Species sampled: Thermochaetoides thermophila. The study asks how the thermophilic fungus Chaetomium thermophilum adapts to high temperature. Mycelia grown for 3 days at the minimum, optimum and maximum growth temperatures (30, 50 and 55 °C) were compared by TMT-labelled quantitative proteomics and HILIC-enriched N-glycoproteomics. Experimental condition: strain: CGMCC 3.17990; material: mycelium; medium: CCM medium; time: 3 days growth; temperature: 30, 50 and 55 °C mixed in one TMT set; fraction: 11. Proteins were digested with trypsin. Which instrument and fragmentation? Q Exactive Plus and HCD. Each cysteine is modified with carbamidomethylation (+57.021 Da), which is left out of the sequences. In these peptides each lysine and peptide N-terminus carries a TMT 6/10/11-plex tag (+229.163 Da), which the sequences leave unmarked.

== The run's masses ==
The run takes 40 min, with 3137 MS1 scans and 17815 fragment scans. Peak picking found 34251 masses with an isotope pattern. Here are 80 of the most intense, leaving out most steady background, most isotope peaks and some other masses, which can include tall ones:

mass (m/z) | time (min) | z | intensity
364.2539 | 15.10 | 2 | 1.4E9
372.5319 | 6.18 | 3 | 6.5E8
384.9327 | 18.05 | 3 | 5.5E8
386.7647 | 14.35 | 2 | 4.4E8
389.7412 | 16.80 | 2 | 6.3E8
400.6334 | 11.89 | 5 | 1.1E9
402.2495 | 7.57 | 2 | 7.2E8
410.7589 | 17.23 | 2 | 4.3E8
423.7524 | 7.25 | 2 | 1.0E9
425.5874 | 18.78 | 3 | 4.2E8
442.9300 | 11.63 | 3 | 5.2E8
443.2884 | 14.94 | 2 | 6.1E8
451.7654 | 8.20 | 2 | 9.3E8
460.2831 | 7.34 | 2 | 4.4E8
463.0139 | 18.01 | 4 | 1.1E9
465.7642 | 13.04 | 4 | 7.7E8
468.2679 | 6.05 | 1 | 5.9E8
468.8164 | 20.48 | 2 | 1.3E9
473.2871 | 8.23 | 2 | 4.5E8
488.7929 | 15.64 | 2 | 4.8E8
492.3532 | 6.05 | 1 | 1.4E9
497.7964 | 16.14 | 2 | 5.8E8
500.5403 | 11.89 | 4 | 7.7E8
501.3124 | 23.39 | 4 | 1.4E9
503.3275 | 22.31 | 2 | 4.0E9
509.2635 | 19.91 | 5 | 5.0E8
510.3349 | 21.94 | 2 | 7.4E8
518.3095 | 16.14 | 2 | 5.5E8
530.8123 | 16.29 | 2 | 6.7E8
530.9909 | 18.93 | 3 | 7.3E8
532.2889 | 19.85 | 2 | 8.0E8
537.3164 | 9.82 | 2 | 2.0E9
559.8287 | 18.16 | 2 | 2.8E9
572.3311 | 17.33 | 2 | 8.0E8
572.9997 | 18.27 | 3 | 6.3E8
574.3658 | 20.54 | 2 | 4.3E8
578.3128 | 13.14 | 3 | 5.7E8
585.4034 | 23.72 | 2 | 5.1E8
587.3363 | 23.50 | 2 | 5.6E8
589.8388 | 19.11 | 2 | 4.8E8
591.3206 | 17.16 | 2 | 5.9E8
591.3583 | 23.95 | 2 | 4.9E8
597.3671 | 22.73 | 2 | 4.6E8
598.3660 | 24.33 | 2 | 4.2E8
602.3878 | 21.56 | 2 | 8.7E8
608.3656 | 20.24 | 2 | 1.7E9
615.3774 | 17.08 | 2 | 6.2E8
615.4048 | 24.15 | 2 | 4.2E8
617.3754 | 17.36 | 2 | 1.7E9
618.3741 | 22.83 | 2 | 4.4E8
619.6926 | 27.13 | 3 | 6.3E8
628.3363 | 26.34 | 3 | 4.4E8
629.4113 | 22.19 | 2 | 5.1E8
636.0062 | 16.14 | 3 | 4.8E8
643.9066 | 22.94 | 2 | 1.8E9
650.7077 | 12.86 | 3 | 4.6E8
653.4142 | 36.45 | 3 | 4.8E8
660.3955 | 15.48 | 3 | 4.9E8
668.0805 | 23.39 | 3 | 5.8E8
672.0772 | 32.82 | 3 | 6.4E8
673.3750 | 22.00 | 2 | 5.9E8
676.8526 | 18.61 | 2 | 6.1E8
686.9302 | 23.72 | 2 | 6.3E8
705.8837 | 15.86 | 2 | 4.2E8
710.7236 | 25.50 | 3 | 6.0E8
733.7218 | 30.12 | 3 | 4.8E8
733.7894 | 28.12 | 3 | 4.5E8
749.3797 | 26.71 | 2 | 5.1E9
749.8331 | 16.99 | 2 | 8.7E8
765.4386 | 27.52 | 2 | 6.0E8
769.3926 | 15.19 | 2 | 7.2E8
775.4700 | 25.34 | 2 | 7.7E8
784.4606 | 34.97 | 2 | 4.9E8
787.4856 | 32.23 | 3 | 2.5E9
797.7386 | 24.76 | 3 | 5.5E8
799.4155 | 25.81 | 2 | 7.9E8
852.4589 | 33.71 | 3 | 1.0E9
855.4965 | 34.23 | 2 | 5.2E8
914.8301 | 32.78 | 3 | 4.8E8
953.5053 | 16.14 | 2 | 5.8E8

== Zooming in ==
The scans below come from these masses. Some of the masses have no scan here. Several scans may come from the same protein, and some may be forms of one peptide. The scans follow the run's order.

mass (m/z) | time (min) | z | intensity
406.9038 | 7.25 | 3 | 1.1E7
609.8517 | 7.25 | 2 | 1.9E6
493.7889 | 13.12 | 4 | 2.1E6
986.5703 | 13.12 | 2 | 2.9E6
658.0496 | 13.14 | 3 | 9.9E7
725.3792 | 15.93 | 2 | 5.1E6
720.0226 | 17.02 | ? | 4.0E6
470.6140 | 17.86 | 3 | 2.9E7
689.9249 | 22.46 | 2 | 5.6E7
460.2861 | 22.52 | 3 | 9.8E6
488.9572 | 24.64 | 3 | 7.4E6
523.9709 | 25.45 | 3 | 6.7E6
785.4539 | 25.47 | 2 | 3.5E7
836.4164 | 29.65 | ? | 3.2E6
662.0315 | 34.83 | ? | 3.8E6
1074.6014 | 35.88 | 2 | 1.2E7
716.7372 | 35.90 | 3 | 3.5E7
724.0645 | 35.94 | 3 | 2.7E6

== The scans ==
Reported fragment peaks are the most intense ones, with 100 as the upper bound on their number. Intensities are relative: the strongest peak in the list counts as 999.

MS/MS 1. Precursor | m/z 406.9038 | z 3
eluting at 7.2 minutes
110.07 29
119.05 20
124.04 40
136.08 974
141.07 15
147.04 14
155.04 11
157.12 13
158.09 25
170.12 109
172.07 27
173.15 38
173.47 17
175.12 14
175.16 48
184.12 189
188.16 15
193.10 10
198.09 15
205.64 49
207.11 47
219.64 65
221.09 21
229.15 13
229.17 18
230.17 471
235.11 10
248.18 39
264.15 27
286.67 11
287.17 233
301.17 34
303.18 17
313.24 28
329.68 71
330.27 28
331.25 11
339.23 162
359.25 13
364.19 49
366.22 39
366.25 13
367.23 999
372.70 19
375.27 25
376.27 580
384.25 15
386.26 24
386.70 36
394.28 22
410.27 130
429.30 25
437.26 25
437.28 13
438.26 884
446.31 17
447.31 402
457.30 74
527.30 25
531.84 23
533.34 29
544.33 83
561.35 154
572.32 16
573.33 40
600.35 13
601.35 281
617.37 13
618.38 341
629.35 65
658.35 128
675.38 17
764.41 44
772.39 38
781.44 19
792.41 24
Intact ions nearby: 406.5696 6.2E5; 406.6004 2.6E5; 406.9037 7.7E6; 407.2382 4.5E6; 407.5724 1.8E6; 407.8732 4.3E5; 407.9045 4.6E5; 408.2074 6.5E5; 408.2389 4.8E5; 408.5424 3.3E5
Putative peptide: HAYGNAK (99%)
From: Aminopeptidase (CTHT_0020550, G0S3C8, Chaetomium thermophilum)
Ion assignments:
- 367.23: b1+
- 136.08: Imm-Y
- 438.26: b2+
- 376.27: y1+
- 230.17: tag ion
- 447.31: y2+
- 618.38: y4+
- 601.35: y4-NH3+
- 184.12: b1++
- 339.23: a1+
- 561.35: y3+
- 410.27: a2+
- 658.35: b4+
- 544.33: y3-NH3+
- 329.68: b4++
- 219.64: b2++
- 207.11: internal AY-CO
- 764.41: y5-NH3+
- 573.33: a3+
- 772.39: b5+
- 386.70: b5++
- 301.17: b3++
- 110.07: Imm-H
- 172.07: internal GN
- 429.30: y2-H2O+
- 221.09: internal YG
- 781.44: y5+
- 359.25: y1-NH3+
- 193.10: internal YG-CO
- 235.11: internal AY

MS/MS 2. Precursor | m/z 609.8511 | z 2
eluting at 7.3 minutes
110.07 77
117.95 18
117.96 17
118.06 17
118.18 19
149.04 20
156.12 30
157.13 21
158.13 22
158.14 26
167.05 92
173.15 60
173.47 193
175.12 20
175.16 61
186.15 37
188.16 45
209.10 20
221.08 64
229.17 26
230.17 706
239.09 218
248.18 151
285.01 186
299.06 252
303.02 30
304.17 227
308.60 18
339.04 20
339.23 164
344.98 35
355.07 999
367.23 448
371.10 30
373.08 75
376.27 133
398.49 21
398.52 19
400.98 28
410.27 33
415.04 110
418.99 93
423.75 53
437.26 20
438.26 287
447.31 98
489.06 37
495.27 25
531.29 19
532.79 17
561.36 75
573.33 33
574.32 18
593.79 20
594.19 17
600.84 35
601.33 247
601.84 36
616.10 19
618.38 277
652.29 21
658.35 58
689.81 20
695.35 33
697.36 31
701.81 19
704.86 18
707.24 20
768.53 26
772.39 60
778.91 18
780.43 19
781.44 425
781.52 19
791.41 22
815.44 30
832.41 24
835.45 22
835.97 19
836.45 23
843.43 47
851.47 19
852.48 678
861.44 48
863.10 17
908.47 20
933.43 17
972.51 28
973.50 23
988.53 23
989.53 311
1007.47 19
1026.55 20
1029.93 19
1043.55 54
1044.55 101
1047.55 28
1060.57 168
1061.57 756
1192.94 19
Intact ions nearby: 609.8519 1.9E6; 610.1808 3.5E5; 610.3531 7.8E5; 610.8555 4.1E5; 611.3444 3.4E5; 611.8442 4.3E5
The same neutral mass as scan 1, at another charge and at about the same time. Recurring here: that scan's b2+, b4+, b5+, y1+, y2+, y3+, y4+ and y5+.
Putative peptide: HAYGNAK (99%)
From: Aminopeptidase (CTHT_0020550, G0S3C8, Chaetomium thermophilum)
Ion assignments:
- 230.17: tag ion
- 852.48: y6+
- 367.23: b1+
- 781.44: y5+
- 438.26: b2+
- 618.38: y4+
- 601.33: b3+
- 339.23: a1+
- 376.27: y1+
- 447.31: y2+
- 110.07: Imm-H
- 561.36: y3+
- 772.39: b5+
- 658.35: b4+
- 843.43: b6+
- 600.84: precursor-H2O++
- 410.27: a2+
- 573.33: a3+
- 815.44: a6+
- 836.45: y6-NH3+ isotope
- 835.45: y6-NH3+

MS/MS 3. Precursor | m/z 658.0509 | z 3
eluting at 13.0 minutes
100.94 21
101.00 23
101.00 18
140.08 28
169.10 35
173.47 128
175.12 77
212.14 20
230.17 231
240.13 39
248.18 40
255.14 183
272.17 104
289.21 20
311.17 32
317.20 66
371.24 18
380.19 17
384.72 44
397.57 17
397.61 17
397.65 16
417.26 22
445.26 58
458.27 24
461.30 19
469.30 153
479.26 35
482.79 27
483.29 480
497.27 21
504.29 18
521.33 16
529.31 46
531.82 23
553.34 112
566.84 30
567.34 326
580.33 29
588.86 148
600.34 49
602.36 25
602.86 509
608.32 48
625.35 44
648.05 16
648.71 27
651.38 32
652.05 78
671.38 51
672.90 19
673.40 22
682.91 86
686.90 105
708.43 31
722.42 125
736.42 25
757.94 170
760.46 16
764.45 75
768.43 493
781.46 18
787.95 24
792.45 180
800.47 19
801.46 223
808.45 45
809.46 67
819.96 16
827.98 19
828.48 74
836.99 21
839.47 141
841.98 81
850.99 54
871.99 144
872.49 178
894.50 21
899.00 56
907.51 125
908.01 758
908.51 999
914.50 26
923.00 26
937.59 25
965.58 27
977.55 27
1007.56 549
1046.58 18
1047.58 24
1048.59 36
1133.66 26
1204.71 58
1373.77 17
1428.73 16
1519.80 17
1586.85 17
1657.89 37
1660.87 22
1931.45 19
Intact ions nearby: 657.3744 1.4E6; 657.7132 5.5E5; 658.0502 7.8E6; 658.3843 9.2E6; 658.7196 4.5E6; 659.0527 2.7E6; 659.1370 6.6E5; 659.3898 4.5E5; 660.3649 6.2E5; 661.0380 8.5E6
Putative peptide: SQYKPAAPAAASVPR (99%)
From: Aminopeptidase (CTHT_0020550, G0S3C8, Chaetomium thermophilum)
Ion assignments:
- 1007.56: y11+
- 602.86: b7++
- 768.43: y8+
- 483.29: b4++
- 567.34: b6++
- 230.17: tag ion
- 801.46: b12++
- 255.14: y2-NH3+
- 792.45: b12-H2O++
- 757.94: b11++
- 839.47: y9+
- 722.42: b10++
- 686.90: b9++
- 272.17: y2+
- 682.91: y12++
- 841.98: b13-H2O++
- 652.05: precursor-H2O+++
- 175.12: y1+
- 764.45: y13++
- 828.48: y14++
- 317.20: b1+
- 1204.71: b7+
- 445.26: b2+
- 850.99: b13++
- 671.38: y7+
- 600.34: y6+
- 608.32: b3+
- 529.31: y5+
- 384.72: y8++
- 240.13: internal PAA
- 169.10: internal PA
- 479.26: internal PAAPAA
- 311.17: internal AAPA
- 651.38: b8++
- 580.33: a3+
- 965.58: b4+
- 1133.66: b6+
- 937.59: a4+
- 458.27: y4+
- 531.82: b5++
- 417.26: a2+
- 497.27: internal PAAASV
- 289.21: a1+
- 371.24: y3+
- 504.29: y11++
- 819.96: y14-NH3++
- 521.33: internal YK

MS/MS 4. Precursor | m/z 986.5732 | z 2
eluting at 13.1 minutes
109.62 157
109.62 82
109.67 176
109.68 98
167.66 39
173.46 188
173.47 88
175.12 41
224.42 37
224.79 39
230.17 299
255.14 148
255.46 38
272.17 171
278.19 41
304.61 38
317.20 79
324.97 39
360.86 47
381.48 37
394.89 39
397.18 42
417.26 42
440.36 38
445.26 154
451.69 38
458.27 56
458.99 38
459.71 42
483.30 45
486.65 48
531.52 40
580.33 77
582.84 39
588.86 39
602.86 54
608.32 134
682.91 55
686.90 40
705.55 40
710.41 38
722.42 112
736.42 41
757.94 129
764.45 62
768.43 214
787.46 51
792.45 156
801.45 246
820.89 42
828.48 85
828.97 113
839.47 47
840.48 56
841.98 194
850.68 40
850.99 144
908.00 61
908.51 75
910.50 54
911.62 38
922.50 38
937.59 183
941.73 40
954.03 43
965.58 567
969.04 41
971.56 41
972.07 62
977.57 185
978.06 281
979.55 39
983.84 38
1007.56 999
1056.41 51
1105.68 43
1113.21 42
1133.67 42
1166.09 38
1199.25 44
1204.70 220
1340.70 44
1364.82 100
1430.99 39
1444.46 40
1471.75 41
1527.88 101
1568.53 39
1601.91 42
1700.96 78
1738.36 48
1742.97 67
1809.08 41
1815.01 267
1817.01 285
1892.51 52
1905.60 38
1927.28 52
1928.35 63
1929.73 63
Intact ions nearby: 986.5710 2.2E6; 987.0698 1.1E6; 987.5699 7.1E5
Same neutral mass as scan 3, in a different charge state and at about the same time. Recurring here: that scan's y2+, y4+, y8+, y9+, y11+, y12++, y13++ and y14++.
Putative peptide: SQYKPAAPAAASVPR (99%)
From: Aminopeptidase (CTHT_0020550, G0S3C8, Chaetomium thermophilum)
Ion assignments:
- 1007.56: y11+
- 965.58: b4+
- 230.17: tag ion
- 978.06: precursor-NH3++
- 801.45: b12++
- 1204.70: b7+
- 768.43: y8+
- 841.98: b13-H2O++
- 977.57: precursor-H2O++
- 937.59: a4+
- 272.17: y2+
- 792.45: b12-H2O++
- 445.26: b2+
- 255.14: y2-NH3+
- 850.99: b13++
- 608.32: b3+
- 757.94: b11++
- 828.97: y14++ isotope
- 722.42: b10++
- 1527.88: y13+
- 1364.82: y12+
- 828.48: y14++
- 317.20: b1+
- 1700.96: b13+
- 580.33: a3+
- 764.45: y13++
- 458.27: y4+
- 682.91: y12++
- 910.50: y10+
- 602.86: b7++
- 839.47: y9+
- 417.26: a2+
- 1601.91: b12+
- 1133.67: b6+
- 175.12: y1+
- 686.90: b9++

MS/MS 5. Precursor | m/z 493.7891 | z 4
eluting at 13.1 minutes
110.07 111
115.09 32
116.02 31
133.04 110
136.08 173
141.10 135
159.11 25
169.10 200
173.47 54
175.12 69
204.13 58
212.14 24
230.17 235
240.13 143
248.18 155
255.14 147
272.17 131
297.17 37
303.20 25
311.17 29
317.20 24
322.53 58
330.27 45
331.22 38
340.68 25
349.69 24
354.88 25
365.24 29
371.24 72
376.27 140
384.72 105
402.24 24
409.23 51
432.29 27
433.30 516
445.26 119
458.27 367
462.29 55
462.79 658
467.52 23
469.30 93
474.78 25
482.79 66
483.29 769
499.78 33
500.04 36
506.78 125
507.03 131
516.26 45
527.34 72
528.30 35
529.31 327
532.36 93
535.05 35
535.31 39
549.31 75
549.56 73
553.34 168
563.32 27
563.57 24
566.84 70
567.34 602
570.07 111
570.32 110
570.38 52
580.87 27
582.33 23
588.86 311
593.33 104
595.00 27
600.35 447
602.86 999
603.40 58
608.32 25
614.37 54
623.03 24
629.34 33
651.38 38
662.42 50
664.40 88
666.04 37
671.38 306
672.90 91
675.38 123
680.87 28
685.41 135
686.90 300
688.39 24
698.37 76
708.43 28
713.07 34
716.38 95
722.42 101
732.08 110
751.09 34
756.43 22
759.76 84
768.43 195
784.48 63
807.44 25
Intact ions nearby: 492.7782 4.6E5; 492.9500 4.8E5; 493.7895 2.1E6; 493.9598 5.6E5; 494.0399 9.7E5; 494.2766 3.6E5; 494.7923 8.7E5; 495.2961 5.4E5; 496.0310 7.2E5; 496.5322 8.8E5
The same neutral mass as scan 3, in a different charge state and at about the same time. Shared peaks include that scan's y2+, y3+, y4+, y5+, y6+, y7+, y8+ and y8++.
Putative peptide: SQYKPAAPAAASVPR (99%)
From: Aminopeptidase (CTHT_0020550, G0S3C8, Chaetomium thermophilum)
Ion assignments:
- 602.86: b7++
- 483.29: b4++
- 567.34: b6++
- 600.35: y6+
- 458.27: y4+
- 529.31: y5+
- 671.38: y7+
- 686.90: b9++
- 230.17: tag ion
- 169.10: internal PA
- 768.43: y8+
- 136.08: Imm-Y
- 255.14: y2-NH3+
- 240.13: internal PAA
- 141.10: internal PA-CO
- 272.17: y2+
- 445.26: b2+
- 384.72: y8++
- 722.42: b10++
- 371.24: y3+
- 175.12: y1+
- 651.38: b8++
- 311.17: internal AAPA
- 474.78: b4-NH3++
- 608.32: b3+
- 317.20: b1+
- 582.33: y6-H2O+

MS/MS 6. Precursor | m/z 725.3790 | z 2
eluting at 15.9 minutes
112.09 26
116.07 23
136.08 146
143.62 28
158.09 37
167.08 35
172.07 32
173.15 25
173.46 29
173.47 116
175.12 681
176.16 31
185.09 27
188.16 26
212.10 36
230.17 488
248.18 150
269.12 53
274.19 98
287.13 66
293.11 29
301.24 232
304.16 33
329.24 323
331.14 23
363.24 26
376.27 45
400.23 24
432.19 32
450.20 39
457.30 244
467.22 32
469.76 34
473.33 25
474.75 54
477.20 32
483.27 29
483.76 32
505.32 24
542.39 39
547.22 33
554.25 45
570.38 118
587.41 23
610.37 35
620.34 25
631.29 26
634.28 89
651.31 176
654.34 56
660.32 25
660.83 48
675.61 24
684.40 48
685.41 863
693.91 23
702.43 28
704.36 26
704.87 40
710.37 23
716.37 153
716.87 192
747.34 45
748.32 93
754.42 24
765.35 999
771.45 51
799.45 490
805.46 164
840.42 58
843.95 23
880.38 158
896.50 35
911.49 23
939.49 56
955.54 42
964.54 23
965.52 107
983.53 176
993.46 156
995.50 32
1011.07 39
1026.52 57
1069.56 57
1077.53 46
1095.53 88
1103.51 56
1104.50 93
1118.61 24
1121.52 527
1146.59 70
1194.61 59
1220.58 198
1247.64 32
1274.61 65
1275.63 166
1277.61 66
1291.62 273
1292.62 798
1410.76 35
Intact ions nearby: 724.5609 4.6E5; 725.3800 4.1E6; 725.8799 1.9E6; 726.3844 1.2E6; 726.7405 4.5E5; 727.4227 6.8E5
Putative peptide: VQLDNPSYER (99%)
From: RNA polymerase II subunit B1 CTD phosphatase RPAP2 homolog (CTHT_0037780, G0S870, Chaetomium thermophilum)
Ion assignments:
- 765.35: y6+
- 685.41: b4+
- 175.12: y1+
- 1121.52: y9+
- 799.45: b5+
- 230.17: tag ion
- 329.24: b1+
- 457.30: b2+
- 301.24: a1+
- 716.87: precursor-NH3++
- 983.53: b7+
- 651.31: y5+
- 1275.63: b9+
- 880.38: y7+
- 993.46: y8+
- 716.37: precursor-H2O++
- 136.08: Imm-Y
- 570.38: b3+
- 965.52: b7-H2O+
- 748.32: y6-NH3+
- 1104.50: y9-NH3+
- 634.28: y5-NH3+
- 1146.59: b8+
- 287.13: y2-NH3+
- 1103.51: y9-H2O+
- 771.45: a5+
- 747.34: y6-H2O+
- 554.25: y4+
- 955.54: a7+
- 450.20: y3-NH3+
- 542.39: a3+
- 158.09: y1-NH3+
- 212.10: internal NP
- 896.50: b6+
- 167.08: internal PS-H2O
- 304.16: y2+
- 477.20: internal PSYE
- 467.22: y3+
- 1247.64: a9+
- 293.11: internal YE
- 185.09: internal PS
- 112.09: Imm-R-NH3

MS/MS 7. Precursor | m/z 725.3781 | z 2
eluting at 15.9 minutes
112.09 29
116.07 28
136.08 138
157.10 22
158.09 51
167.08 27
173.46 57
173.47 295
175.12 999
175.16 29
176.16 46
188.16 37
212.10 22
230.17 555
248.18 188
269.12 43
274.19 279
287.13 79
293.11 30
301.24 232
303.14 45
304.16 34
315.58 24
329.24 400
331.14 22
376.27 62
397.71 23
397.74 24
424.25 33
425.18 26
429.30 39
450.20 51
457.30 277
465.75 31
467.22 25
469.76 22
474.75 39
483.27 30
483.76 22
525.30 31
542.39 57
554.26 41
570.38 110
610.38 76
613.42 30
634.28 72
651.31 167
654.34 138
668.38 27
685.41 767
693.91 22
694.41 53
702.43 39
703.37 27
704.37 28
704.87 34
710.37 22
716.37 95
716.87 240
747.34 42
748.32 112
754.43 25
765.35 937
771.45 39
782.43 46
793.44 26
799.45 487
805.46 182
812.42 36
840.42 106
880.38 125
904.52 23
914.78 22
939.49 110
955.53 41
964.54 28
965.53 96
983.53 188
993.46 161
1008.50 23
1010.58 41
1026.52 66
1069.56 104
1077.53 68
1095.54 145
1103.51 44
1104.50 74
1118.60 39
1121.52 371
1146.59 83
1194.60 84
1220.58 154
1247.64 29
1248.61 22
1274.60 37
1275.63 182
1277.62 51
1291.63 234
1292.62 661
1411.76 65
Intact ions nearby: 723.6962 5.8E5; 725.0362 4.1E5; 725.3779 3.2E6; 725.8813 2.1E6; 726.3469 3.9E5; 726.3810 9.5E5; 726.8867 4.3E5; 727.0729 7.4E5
Same precursor as scan 6 and at about the same time. Recurring here: scan 6's y2+, y3+, y4+, y5+, y6+, y7+, y8+ and y9+.
Putative peptide: VQLDNPSYER (99%)
From: RNA polymerase II subunit B1 CTD phosphatase RPAP2 homolog (CTHT_0037780, G0S870, Chaetomium thermophilum)
Ion assignments:
- 175.12: y1+
- 765.35: y6+
- 685.41: b4+
- 230.17: tag ion
- 799.45: b5+
- 329.24: b1+
- 1121.52: y9+
- 457.30: b2+
- 716.87: precursor-NH3++
- 301.24: a1+
- 983.53: b7+
- 1275.63: b9+
- 651.31: y5+
- 993.46: y8+
- 136.08: Imm-Y
- 880.38: y7+
- 748.32: y6-NH3+
- 570.38: b3+
- 965.53: b7-H2O+
- 716.37: precursor-H2O++
- 1146.59: b8+
- 287.13: y2-NH3+
- 1104.50: y9-NH3+
- 634.28: y5-NH3+
- 542.39: a3+
- 450.20: y3-NH3+
- 158.09: y1-NH3+
- 782.43: b5-NH3+
- 1103.51: y9-H2O+
- 747.34: y6-H2O+
- 955.53: a7+
- 554.26: y4+
- 1118.60: a8+
- 771.45: a5+
- 429.30: a2+
- 304.16: y2+
- 293.11: internal YE
- 1247.64: a9+
- 112.09: Imm-R-NH3
- 668.38: b4-NH3+
- 467.22: y3+
- 212.10: internal NP

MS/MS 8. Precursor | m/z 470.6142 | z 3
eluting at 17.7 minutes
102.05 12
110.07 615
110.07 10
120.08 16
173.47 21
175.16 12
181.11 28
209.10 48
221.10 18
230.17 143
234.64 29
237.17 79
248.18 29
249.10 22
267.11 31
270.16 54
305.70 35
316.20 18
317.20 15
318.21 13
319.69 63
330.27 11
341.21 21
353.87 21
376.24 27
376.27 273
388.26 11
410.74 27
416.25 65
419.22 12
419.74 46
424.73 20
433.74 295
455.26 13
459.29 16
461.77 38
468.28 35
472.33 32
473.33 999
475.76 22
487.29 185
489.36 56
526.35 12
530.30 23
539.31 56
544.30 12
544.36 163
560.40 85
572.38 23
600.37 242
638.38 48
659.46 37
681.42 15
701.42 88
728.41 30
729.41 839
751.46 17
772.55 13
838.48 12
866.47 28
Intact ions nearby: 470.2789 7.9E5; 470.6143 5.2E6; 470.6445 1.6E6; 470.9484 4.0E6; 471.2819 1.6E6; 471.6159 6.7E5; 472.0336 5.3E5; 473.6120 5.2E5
Putative peptide: WALEHAPK (99%)
From: Aminopeptidase (CTHT_0020550, G0S3C8, Chaetomium thermophilum)
Ion assignments:
- 473.33: y2+
- 729.41: b4+
- 110.07: Imm-H
- 433.74: b5++
- 376.27: y1+
- 600.37: b3+
- 487.29: b2+
- 544.36: y3+
- 230.17: tag ion
- 701.42: a4+
- 237.17: y2++
- 416.25: b1+
- 209.10: internal HA
- 267.11: internal EH
- 181.11: internal HA-CO
- 866.47: b5+
- 572.38: a3+
- 249.10: internal EH-H2O
- 341.21: y4++
- 424.73: b5-H2O++
- 459.29: a2+
- 681.42: y4+
- 102.05: Imm-E
- 526.35: y3-H2O+
- 838.48: a5+
- 388.26: a1+

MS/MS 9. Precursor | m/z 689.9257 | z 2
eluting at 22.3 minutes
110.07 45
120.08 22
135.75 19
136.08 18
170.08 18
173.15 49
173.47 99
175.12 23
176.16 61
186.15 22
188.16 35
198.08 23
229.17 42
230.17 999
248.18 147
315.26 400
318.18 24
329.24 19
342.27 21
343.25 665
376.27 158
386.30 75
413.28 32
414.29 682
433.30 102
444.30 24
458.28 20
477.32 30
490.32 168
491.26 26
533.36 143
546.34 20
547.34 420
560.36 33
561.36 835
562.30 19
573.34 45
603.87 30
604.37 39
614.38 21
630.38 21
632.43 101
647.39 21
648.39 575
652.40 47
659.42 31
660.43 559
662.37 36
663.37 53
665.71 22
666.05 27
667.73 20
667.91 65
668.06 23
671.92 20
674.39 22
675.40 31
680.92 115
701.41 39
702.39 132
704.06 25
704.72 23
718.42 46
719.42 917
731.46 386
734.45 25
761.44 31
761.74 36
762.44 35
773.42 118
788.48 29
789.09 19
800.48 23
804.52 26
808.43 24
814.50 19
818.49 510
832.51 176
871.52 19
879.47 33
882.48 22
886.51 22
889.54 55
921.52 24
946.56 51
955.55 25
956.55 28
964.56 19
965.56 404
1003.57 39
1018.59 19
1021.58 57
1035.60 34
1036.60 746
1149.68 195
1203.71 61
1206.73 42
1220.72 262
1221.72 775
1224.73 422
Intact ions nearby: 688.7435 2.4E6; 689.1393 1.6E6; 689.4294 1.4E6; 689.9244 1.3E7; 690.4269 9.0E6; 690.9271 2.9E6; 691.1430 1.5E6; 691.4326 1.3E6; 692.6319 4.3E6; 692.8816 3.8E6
Putative peptide: IAFVATGGGK (99%)
From: 6-phosphogluconolactonase (CTHT_0025400, G0S5Y8, Chaetomium thermophilum)
Ion assignments:
- 230.17: tag ion
- 719.42: y6+
- 561.36: b3+
- 1036.60: y9+
- 414.29: b2+
- 343.25: b1+
- 648.39: y5+
- 660.43: b4+
- 818.49: y7+
- 547.34: y4+
- 965.56: y8+
- 315.26: a1+
- 731.46: b5+
- 832.51: b6+
- 490.32: y3+
- 376.27: y1+
- 533.36: a3+
- 680.92: precursor-H2O++
- 433.30: y2+
- 632.43: a4+
- 386.30: a2+
- 889.54: b7+
- 946.56: b8+
- 701.41: y6-H2O+
- 1003.57: b9+
- 804.52: a6+
- 318.18: internal AFV
- 800.48: y7-H2O+
- 120.08: Imm-F
- 630.38: y5-H2O+
- 871.52: b7-H2O+
- 814.50: b6-H2O+
- 1018.59: y9-H2O+

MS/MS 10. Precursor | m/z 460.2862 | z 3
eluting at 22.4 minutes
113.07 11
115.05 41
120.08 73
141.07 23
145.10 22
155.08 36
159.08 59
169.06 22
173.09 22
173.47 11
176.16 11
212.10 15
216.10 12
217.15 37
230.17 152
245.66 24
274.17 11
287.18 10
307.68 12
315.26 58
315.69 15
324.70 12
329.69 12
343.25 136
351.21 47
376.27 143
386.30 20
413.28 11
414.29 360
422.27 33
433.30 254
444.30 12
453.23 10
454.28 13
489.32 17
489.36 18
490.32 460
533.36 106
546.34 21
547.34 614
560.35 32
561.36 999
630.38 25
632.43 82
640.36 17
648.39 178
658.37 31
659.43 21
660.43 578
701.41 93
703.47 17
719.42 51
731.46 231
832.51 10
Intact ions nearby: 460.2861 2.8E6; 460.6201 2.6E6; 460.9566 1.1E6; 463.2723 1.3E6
The same neutral mass as scan 9, at another charge and at about the same time. The peaks in common include that scan's b5+, b6+, y1+, y2+, y3+, y4+, y5+ and y6+.
Putative peptide: IAFVATGGGK (99%)
From: 6-phosphogluconolactonase (CTHT_0025400, G0S5Y8, Chaetomium thermophilum)
Ion assignments:
- 561.36: b3+
- 547.34: y4+
- 660.43: b4+
- 490.32: y3+
- 414.29: b2+
- 433.30: y2+
- 731.46: b5+
- 648.39: y5+
- 230.17: tag ion
- 376.27: y1+
- 343.25: b1+
- 533.36: a3+
- 701.41: y6-H2O+
- 632.43: a4+
- 120.08: Imm-F
- 159.08: internal TG
- 315.26: a1+
- 719.42: y6+
- 351.21: y6-H2O++
- 115.05: internal GG
- 217.15: y2++
- 155.08: internal AT-H2O
- 630.38: y5-H2O+
- 245.66: y3++
- 141.07: internal TG-H2O
- 173.09: internal AT
- 145.10: internal AT-CO
- 386.30: a2+
- 703.47: a5+
- 315.69: y5-H2O++
- 454.28: precursor-H2O+++
- 216.10: internal TGG
- 324.70: y5++
- 274.17: y4++
- 832.51: b6+

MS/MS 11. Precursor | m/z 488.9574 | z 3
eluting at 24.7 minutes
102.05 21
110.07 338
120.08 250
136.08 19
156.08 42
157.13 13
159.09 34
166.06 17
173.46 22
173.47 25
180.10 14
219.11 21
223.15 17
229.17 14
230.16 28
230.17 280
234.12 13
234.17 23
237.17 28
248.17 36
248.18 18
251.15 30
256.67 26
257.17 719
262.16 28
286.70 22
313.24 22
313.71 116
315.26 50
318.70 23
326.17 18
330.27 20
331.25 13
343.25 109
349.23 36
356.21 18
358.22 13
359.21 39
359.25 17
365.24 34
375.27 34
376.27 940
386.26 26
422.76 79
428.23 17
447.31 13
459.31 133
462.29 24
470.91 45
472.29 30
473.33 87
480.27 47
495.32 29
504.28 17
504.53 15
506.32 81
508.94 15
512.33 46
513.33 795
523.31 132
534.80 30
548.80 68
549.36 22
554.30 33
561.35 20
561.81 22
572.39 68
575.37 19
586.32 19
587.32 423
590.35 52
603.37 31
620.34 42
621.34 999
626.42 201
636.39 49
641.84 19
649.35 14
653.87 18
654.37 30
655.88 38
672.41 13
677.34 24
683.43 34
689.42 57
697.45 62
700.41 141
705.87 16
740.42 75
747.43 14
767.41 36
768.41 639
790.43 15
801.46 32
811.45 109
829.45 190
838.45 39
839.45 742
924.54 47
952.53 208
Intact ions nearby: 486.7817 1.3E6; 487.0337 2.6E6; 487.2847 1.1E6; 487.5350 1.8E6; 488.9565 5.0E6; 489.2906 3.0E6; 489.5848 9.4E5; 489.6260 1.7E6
Putative peptide: IYDFALHK (99%)
From: Protein transport protein SEC13 (SEC13, G0SA60, Chaetomium thermophilum)
Ion assignments:
- 621.34: b3+
- 376.27: y1+
- 513.33: y2+
- 839.45: b5+
- 257.17: y2++
- 768.41: b4+
- 110.07: Imm-H
- 230.17: tag ion
- 120.08: Imm-F
- 952.53: b6+
- 626.42: y3+
- 313.71: y3++
- 811.45: a5+
- 343.25: b1+
- 506.32: b2+
- 422.76: y5++
- 740.42: a4+
- 697.45: y4+
- 315.26: a1+
- 924.54: a6+
- 349.23: y4++
- 251.15: internal LH
- 495.32: y2-H2O+
- 561.81: y7++
- 219.11: internal FA
- 136.08: Imm-Y
- 359.25: y1-NH3+
- 223.15: internal LH-CO

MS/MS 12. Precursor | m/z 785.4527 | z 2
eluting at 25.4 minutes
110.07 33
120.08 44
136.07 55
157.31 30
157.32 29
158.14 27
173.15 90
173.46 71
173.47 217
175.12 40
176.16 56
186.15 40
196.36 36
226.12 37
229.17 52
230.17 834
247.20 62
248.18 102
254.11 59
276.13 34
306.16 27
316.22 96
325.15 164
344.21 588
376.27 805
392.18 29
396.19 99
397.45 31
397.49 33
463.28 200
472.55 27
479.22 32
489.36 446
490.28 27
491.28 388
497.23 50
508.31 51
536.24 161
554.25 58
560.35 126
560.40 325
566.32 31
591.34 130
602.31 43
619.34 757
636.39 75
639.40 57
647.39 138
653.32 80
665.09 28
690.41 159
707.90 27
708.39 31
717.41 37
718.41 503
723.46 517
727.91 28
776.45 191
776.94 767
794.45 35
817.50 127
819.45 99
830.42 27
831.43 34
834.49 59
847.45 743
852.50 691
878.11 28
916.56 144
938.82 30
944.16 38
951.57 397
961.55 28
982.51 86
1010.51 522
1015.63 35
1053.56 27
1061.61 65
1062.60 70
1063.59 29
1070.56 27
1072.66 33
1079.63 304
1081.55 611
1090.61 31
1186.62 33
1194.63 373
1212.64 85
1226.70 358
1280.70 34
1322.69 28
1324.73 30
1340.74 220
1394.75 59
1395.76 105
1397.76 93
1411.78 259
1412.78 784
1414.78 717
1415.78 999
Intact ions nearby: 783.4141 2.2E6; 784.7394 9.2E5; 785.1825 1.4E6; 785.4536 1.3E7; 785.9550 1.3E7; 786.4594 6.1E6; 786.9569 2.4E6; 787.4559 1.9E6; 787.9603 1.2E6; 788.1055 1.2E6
Putative peptide: NFQVEYALK (99%)
From: Proteasome subunit alpha type (CTHT_0059300, G0SD84, Chaetomium thermophilum)
Ion assignments:
- 230.17: tag ion
- 376.27: y1+
- 776.94: precursor-NH3++
- 619.34: b3+
- 847.45: b5+
- 852.50: y5+
- 1081.55: b7+
- 344.21: b1+
- 1010.51: b6+
- 723.46: y4+
- 718.41: b4+
- 489.36: y2+
- 951.57: y6+
- 491.28: b2+
- 1194.63: b8+
- 1226.70: y8+
- 560.40: y3+
- 1079.63: y7+
- 463.28: a2+
- 776.45: precursor-H2O++
- 690.41: a4+
- 591.34: a3+
- 819.45: a5+
- 316.22: a1+
- 982.51: a6+
- 1062.60: y7-NH3+
- 1061.61: y7-H2O+
- 834.49: y5-H2O+
- 136.07: Imm-Y
- 120.08: Imm-F
- 602.31: b3-NH3+
- 276.13: internal FQ
- 392.18: internal VEY
- 830.42: b5-NH3+
- 1053.56: a7+

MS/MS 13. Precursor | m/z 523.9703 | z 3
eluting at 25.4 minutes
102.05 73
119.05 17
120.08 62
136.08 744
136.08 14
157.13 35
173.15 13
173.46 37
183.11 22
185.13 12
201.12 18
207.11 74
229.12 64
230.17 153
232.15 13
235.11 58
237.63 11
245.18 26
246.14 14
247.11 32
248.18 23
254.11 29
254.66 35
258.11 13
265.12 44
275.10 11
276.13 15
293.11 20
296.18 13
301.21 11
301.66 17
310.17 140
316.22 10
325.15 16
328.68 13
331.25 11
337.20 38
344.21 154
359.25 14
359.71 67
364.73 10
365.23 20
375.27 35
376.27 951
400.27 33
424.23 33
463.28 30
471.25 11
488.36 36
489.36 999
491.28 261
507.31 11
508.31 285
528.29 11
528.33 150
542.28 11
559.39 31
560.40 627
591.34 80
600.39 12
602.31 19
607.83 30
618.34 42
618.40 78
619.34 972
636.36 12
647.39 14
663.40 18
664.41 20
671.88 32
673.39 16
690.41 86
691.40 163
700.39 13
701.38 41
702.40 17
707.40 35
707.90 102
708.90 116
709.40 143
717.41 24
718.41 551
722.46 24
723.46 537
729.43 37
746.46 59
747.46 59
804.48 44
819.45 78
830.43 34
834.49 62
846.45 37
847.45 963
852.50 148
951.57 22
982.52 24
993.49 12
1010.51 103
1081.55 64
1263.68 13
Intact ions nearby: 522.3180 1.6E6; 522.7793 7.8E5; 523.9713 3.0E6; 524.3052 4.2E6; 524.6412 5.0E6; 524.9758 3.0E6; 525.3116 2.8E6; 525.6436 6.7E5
The same neutral mass as scan 12, at another charge and at about the same time. Shared peaks include scan 12's b6+, b7+, y1+, y2+, y3+, y4+, y5+ and y6+.
Putative peptide: NFQVEYALK (99%)
From: Proteasome subunit alpha type (CTHT_0059300, G0SD84, Chaetomium thermophilum)
Ion assignments:
- 489.36: y2+
- 619.34: b3+
- 847.45: b5+
- 376.27: y1+
- 136.08: Imm-Y
- 560.40: y3+
- 718.41: b4+
- 723.46: y4+
- 491.28: b2+
- 344.21: b1+
- 230.17: tag ion
- 852.50: y5+
- 1010.51: b6+
- 690.41: a4+
- 591.34: a3+
- 819.45: a5+
- 207.11: internal YA-CO
- 102.05: Imm-E
- 229.12: internal VE
- 1081.55: b7+
- 120.08: Imm-F
- 834.49: y5-H2O+
- 235.11: internal YA
- 265.12: internal EY-CO
- 701.38: b4-NH3+
- 157.13: internal AL-CO
- 830.43: b5-NH3+
- 245.18: y2++
- 982.52: a6+
- 951.57: y6+
- 293.11: internal EY
- 602.31: b3-NH3+
- 201.12: internal VE-CO
- 276.13: internal FQ
- 359.25: y1-NH3+
- 700.39: b4-H2O+
- 185.13: internal AL
- 993.49: b6-NH3+
- 275.10: internal EY-H2O
- 316.22: a1+

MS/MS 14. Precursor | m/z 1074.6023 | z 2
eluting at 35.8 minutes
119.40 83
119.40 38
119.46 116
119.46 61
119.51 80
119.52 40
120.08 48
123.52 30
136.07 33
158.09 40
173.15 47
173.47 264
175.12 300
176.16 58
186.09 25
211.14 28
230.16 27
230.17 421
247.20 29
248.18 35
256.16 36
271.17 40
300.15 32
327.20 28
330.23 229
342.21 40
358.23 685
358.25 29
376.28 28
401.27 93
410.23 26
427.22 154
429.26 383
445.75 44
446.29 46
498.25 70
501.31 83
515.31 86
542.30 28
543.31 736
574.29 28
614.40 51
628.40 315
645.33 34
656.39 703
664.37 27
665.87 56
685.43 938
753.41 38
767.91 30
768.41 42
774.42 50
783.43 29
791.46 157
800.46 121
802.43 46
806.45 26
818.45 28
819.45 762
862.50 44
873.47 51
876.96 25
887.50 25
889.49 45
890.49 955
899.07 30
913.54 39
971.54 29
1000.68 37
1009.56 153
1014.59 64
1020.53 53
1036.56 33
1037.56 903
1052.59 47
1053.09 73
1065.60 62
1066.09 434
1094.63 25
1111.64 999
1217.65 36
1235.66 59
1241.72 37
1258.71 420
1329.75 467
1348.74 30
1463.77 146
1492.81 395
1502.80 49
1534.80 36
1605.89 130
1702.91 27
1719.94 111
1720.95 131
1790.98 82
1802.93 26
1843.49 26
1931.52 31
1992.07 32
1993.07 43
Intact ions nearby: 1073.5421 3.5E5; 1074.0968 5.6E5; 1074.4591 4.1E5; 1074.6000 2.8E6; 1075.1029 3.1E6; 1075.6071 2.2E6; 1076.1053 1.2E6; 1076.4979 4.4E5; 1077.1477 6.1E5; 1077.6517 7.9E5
Putative peptide: QANLYAFPTIDALAAALR (99%)
From: 6-phosphogluconolactonase (CTHT_0025400, G0S5Y8, Chaetomium thermophilum)
Ion assignments:
- 1111.64: y11+
- 890.49: b6+
- 685.43: y7+
- 1037.56: b7+
- 819.45: b5+
- 543.31: b3+
- 656.39: b4+
- 358.23: b1+
- 1329.75: y13+
- 1066.09: precursor-NH3++
- 230.17: tag ion
- 1258.71: y12+
- 1492.81: y14+
- 429.26: b2+
- 628.40: a4+
- 175.12: y1+
- 330.23: a1+
- 791.46: a5+
- 427.22: internal PTID
- 1009.56: a7+
- 1463.77: b11+
- 1720.95: y16+ isotope
- 1605.89: y15+
- 800.46: y8+
- 1719.94: y16+
- 401.27: a2+
- 515.31: a3+
- 501.31: y5+
- 1790.98: y17+
- 498.25: internal PTIDA
- 1014.59: y10+
- 1065.60: precursor-H2O++
- 1235.66: b9+
- 1020.53: b7-NH3+
- 873.47: b6-NH3+
- 614.40: y6+
- 120.08: Imm-F
- 802.43: b5-NH3+
- 862.50: a6+
- 158.09: y1-NH3+
- 342.21: y3-NH3+
- 271.17: y2-NH3+
- 913.54: y9+
- 1217.65: b9-H2O+
- 256.16: internal ALA
- 1534.80: b12+
- 136.07: Imm-Y
- 300.15: internal IDA
- 1348.74: b10+
- 783.43: y8-NH3+
- 327.20: internal ALAA
- 1702.91: y16-NH3+
- 186.09: internal AN

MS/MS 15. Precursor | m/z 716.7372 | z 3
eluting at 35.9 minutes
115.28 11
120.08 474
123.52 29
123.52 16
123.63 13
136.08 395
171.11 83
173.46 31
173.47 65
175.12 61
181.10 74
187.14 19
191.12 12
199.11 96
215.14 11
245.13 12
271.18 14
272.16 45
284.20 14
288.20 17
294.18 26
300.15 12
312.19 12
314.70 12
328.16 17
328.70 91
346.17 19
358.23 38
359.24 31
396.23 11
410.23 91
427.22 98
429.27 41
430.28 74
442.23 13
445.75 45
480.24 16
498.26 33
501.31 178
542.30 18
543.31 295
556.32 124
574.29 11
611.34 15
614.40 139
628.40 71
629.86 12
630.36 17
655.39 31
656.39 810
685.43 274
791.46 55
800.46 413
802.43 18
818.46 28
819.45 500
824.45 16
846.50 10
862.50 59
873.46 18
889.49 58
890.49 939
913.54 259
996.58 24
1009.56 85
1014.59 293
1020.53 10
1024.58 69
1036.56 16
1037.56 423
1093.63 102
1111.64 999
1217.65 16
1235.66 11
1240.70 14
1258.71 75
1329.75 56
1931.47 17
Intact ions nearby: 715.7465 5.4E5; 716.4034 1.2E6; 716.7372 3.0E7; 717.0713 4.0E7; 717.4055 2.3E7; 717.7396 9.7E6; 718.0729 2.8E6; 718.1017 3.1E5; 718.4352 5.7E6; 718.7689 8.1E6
The same neutral mass as scan 14, in a different charge state and at about the same time. Recurring here: that scan's y6+, y7+, y8+, y9+, y10+, y11+, y12+ and y13+.
Putative peptide: QANLYAFPTIDALAAALR (99%)
From: 6-phosphogluconolactonase (CTHT_0025400, G0S5Y8, Chaetomium thermophilum)
Ion assignments:
- 1111.64: y11+
- 890.49: b6+
- 656.39: b4+
- 819.45: b5+
- 120.08: Imm-F
- 1037.56: b7+
- 800.46: y8+
- 136.08: Imm-Y
- 543.31: b3+
- 1014.59: y10+
- 685.43: y7+
- 913.54: y9+
- 501.31: y5+
- 614.40: y6+
- 556.32: y11++
- 1093.63: y11-H2O+
- 427.22: internal PTID
- 199.11: internal PT
- 1009.56: a7+
- 171.11: internal PT-CO
- 1258.71: y12+
- 181.10: internal PT-H2O
- 430.28: y4+
- 628.40: a4+
- 175.12: y1+
- 862.50: a6+
- 1329.75: y13+
- 791.46: a5+
- 429.27: b2+
- 358.23: b1+
- 498.26: internal PTIDA
- 359.24: y3+
- 294.18: internal PTI-H2O
- 996.58: y10-H2O+
- 187.14: internal TI-CO
- 346.17: internal FPT
- 873.46: b6-NH3+
- 802.43: b5-NH3+
- 630.36: y12++ isotope
- 288.20: y2+
- 328.16: internal FPT-H2O
- 1217.65: b9-H2O+
- 611.34: internal PTIDAL
- 271.18: y2-NH3+
- 1240.70: y12-H2O+
- 300.15: internal IDA
- 629.86: y12++
- 245.13: internal FP
- 312.19: internal PTI
- 215.14: internal TI
- 1235.66: b9+
- 1020.53: b7-NH3+

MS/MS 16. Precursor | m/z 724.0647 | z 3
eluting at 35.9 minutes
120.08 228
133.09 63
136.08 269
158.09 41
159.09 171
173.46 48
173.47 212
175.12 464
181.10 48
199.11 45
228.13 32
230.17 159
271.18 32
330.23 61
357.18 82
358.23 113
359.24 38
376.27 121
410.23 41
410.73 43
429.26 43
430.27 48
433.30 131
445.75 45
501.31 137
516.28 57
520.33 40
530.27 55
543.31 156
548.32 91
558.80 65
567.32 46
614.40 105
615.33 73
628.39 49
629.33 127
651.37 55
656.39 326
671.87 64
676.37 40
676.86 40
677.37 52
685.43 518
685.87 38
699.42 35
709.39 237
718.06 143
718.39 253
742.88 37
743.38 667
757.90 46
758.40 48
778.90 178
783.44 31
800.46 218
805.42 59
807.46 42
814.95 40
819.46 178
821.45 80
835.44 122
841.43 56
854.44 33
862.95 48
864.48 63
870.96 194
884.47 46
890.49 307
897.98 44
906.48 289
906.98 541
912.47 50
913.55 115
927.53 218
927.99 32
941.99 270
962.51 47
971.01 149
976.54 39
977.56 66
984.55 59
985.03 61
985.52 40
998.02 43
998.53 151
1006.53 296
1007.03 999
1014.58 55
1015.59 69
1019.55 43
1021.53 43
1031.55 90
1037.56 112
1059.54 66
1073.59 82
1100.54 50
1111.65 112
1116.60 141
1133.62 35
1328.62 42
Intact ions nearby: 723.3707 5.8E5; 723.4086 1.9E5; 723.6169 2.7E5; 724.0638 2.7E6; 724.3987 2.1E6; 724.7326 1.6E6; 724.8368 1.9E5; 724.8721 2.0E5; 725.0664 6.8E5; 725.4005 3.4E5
Putative peptide: no confident match

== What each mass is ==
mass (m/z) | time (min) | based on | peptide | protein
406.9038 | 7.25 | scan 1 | HAYGNAK | Aminopeptidase (G0S3C8)
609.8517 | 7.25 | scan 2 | HAYGNAK | Aminopeptidase (G0S3C8)
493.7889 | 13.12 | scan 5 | SQYKPAAPAAASVPR | Aminopeptidase (G0S3C8)
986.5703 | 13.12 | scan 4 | SQYKPAAPAAASVPR | Aminopeptidase (G0S3C8)
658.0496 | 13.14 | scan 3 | SQYKPAAPAAASVPR | Aminopeptidase (G0S3C8)
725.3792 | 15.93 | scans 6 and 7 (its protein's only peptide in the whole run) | VQLDNPSYER | RNA polymerase II subunit B1 CTD phosphatase RPAP2 homolog (G0S870) (rests on one peptide)
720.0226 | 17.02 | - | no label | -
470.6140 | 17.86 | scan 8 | WALEHAPK | Aminopeptidase (G0S3C8)
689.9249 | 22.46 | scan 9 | IAFVATGGGK | 6-phosphogluconolactonase (G0S5Y8)
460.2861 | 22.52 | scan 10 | IAFVATGGGK | 6-phosphogluconolactonase (G0S5Y8)
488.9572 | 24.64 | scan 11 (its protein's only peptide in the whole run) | IYDFALHK | SEC13 (rests on one peptide)
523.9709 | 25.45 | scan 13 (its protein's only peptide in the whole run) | NFQVEYALK | Proteasome subunit alpha type (G0SD84) (rests on one peptide)
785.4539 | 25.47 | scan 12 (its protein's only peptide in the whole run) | NFQVEYALK | Proteasome subunit alpha type (G0SD84) (rests on one peptide)
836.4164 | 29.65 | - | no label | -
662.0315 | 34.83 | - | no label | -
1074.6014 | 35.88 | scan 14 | QANLYAFPTIDALAAALR | 6-phosphogluconolactonase (G0S5Y8)
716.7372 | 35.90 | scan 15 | QANLYAFPTIDALAAALR | 6-phosphogluconolactonase (G0S5Y8)
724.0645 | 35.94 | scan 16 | no label | -

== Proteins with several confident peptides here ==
- Scans 1, 2, 3, 4, 5 and 8: 3 peptides of Aminopeptidase (CTHT_0020550, G0S3C8, Chaetomium thermophilum). These scans cover residues 116-130, 246-253 and 434-440 of its 884 residues.
- Scans 9, 10, 14 and 15: 2 peptides of 6-phosphogluconolactonase (CTHT_0025400, G0S5Y8, Chaetomium thermophilum). These scans cover residues 4-21 and 204-213 of its 261 residues.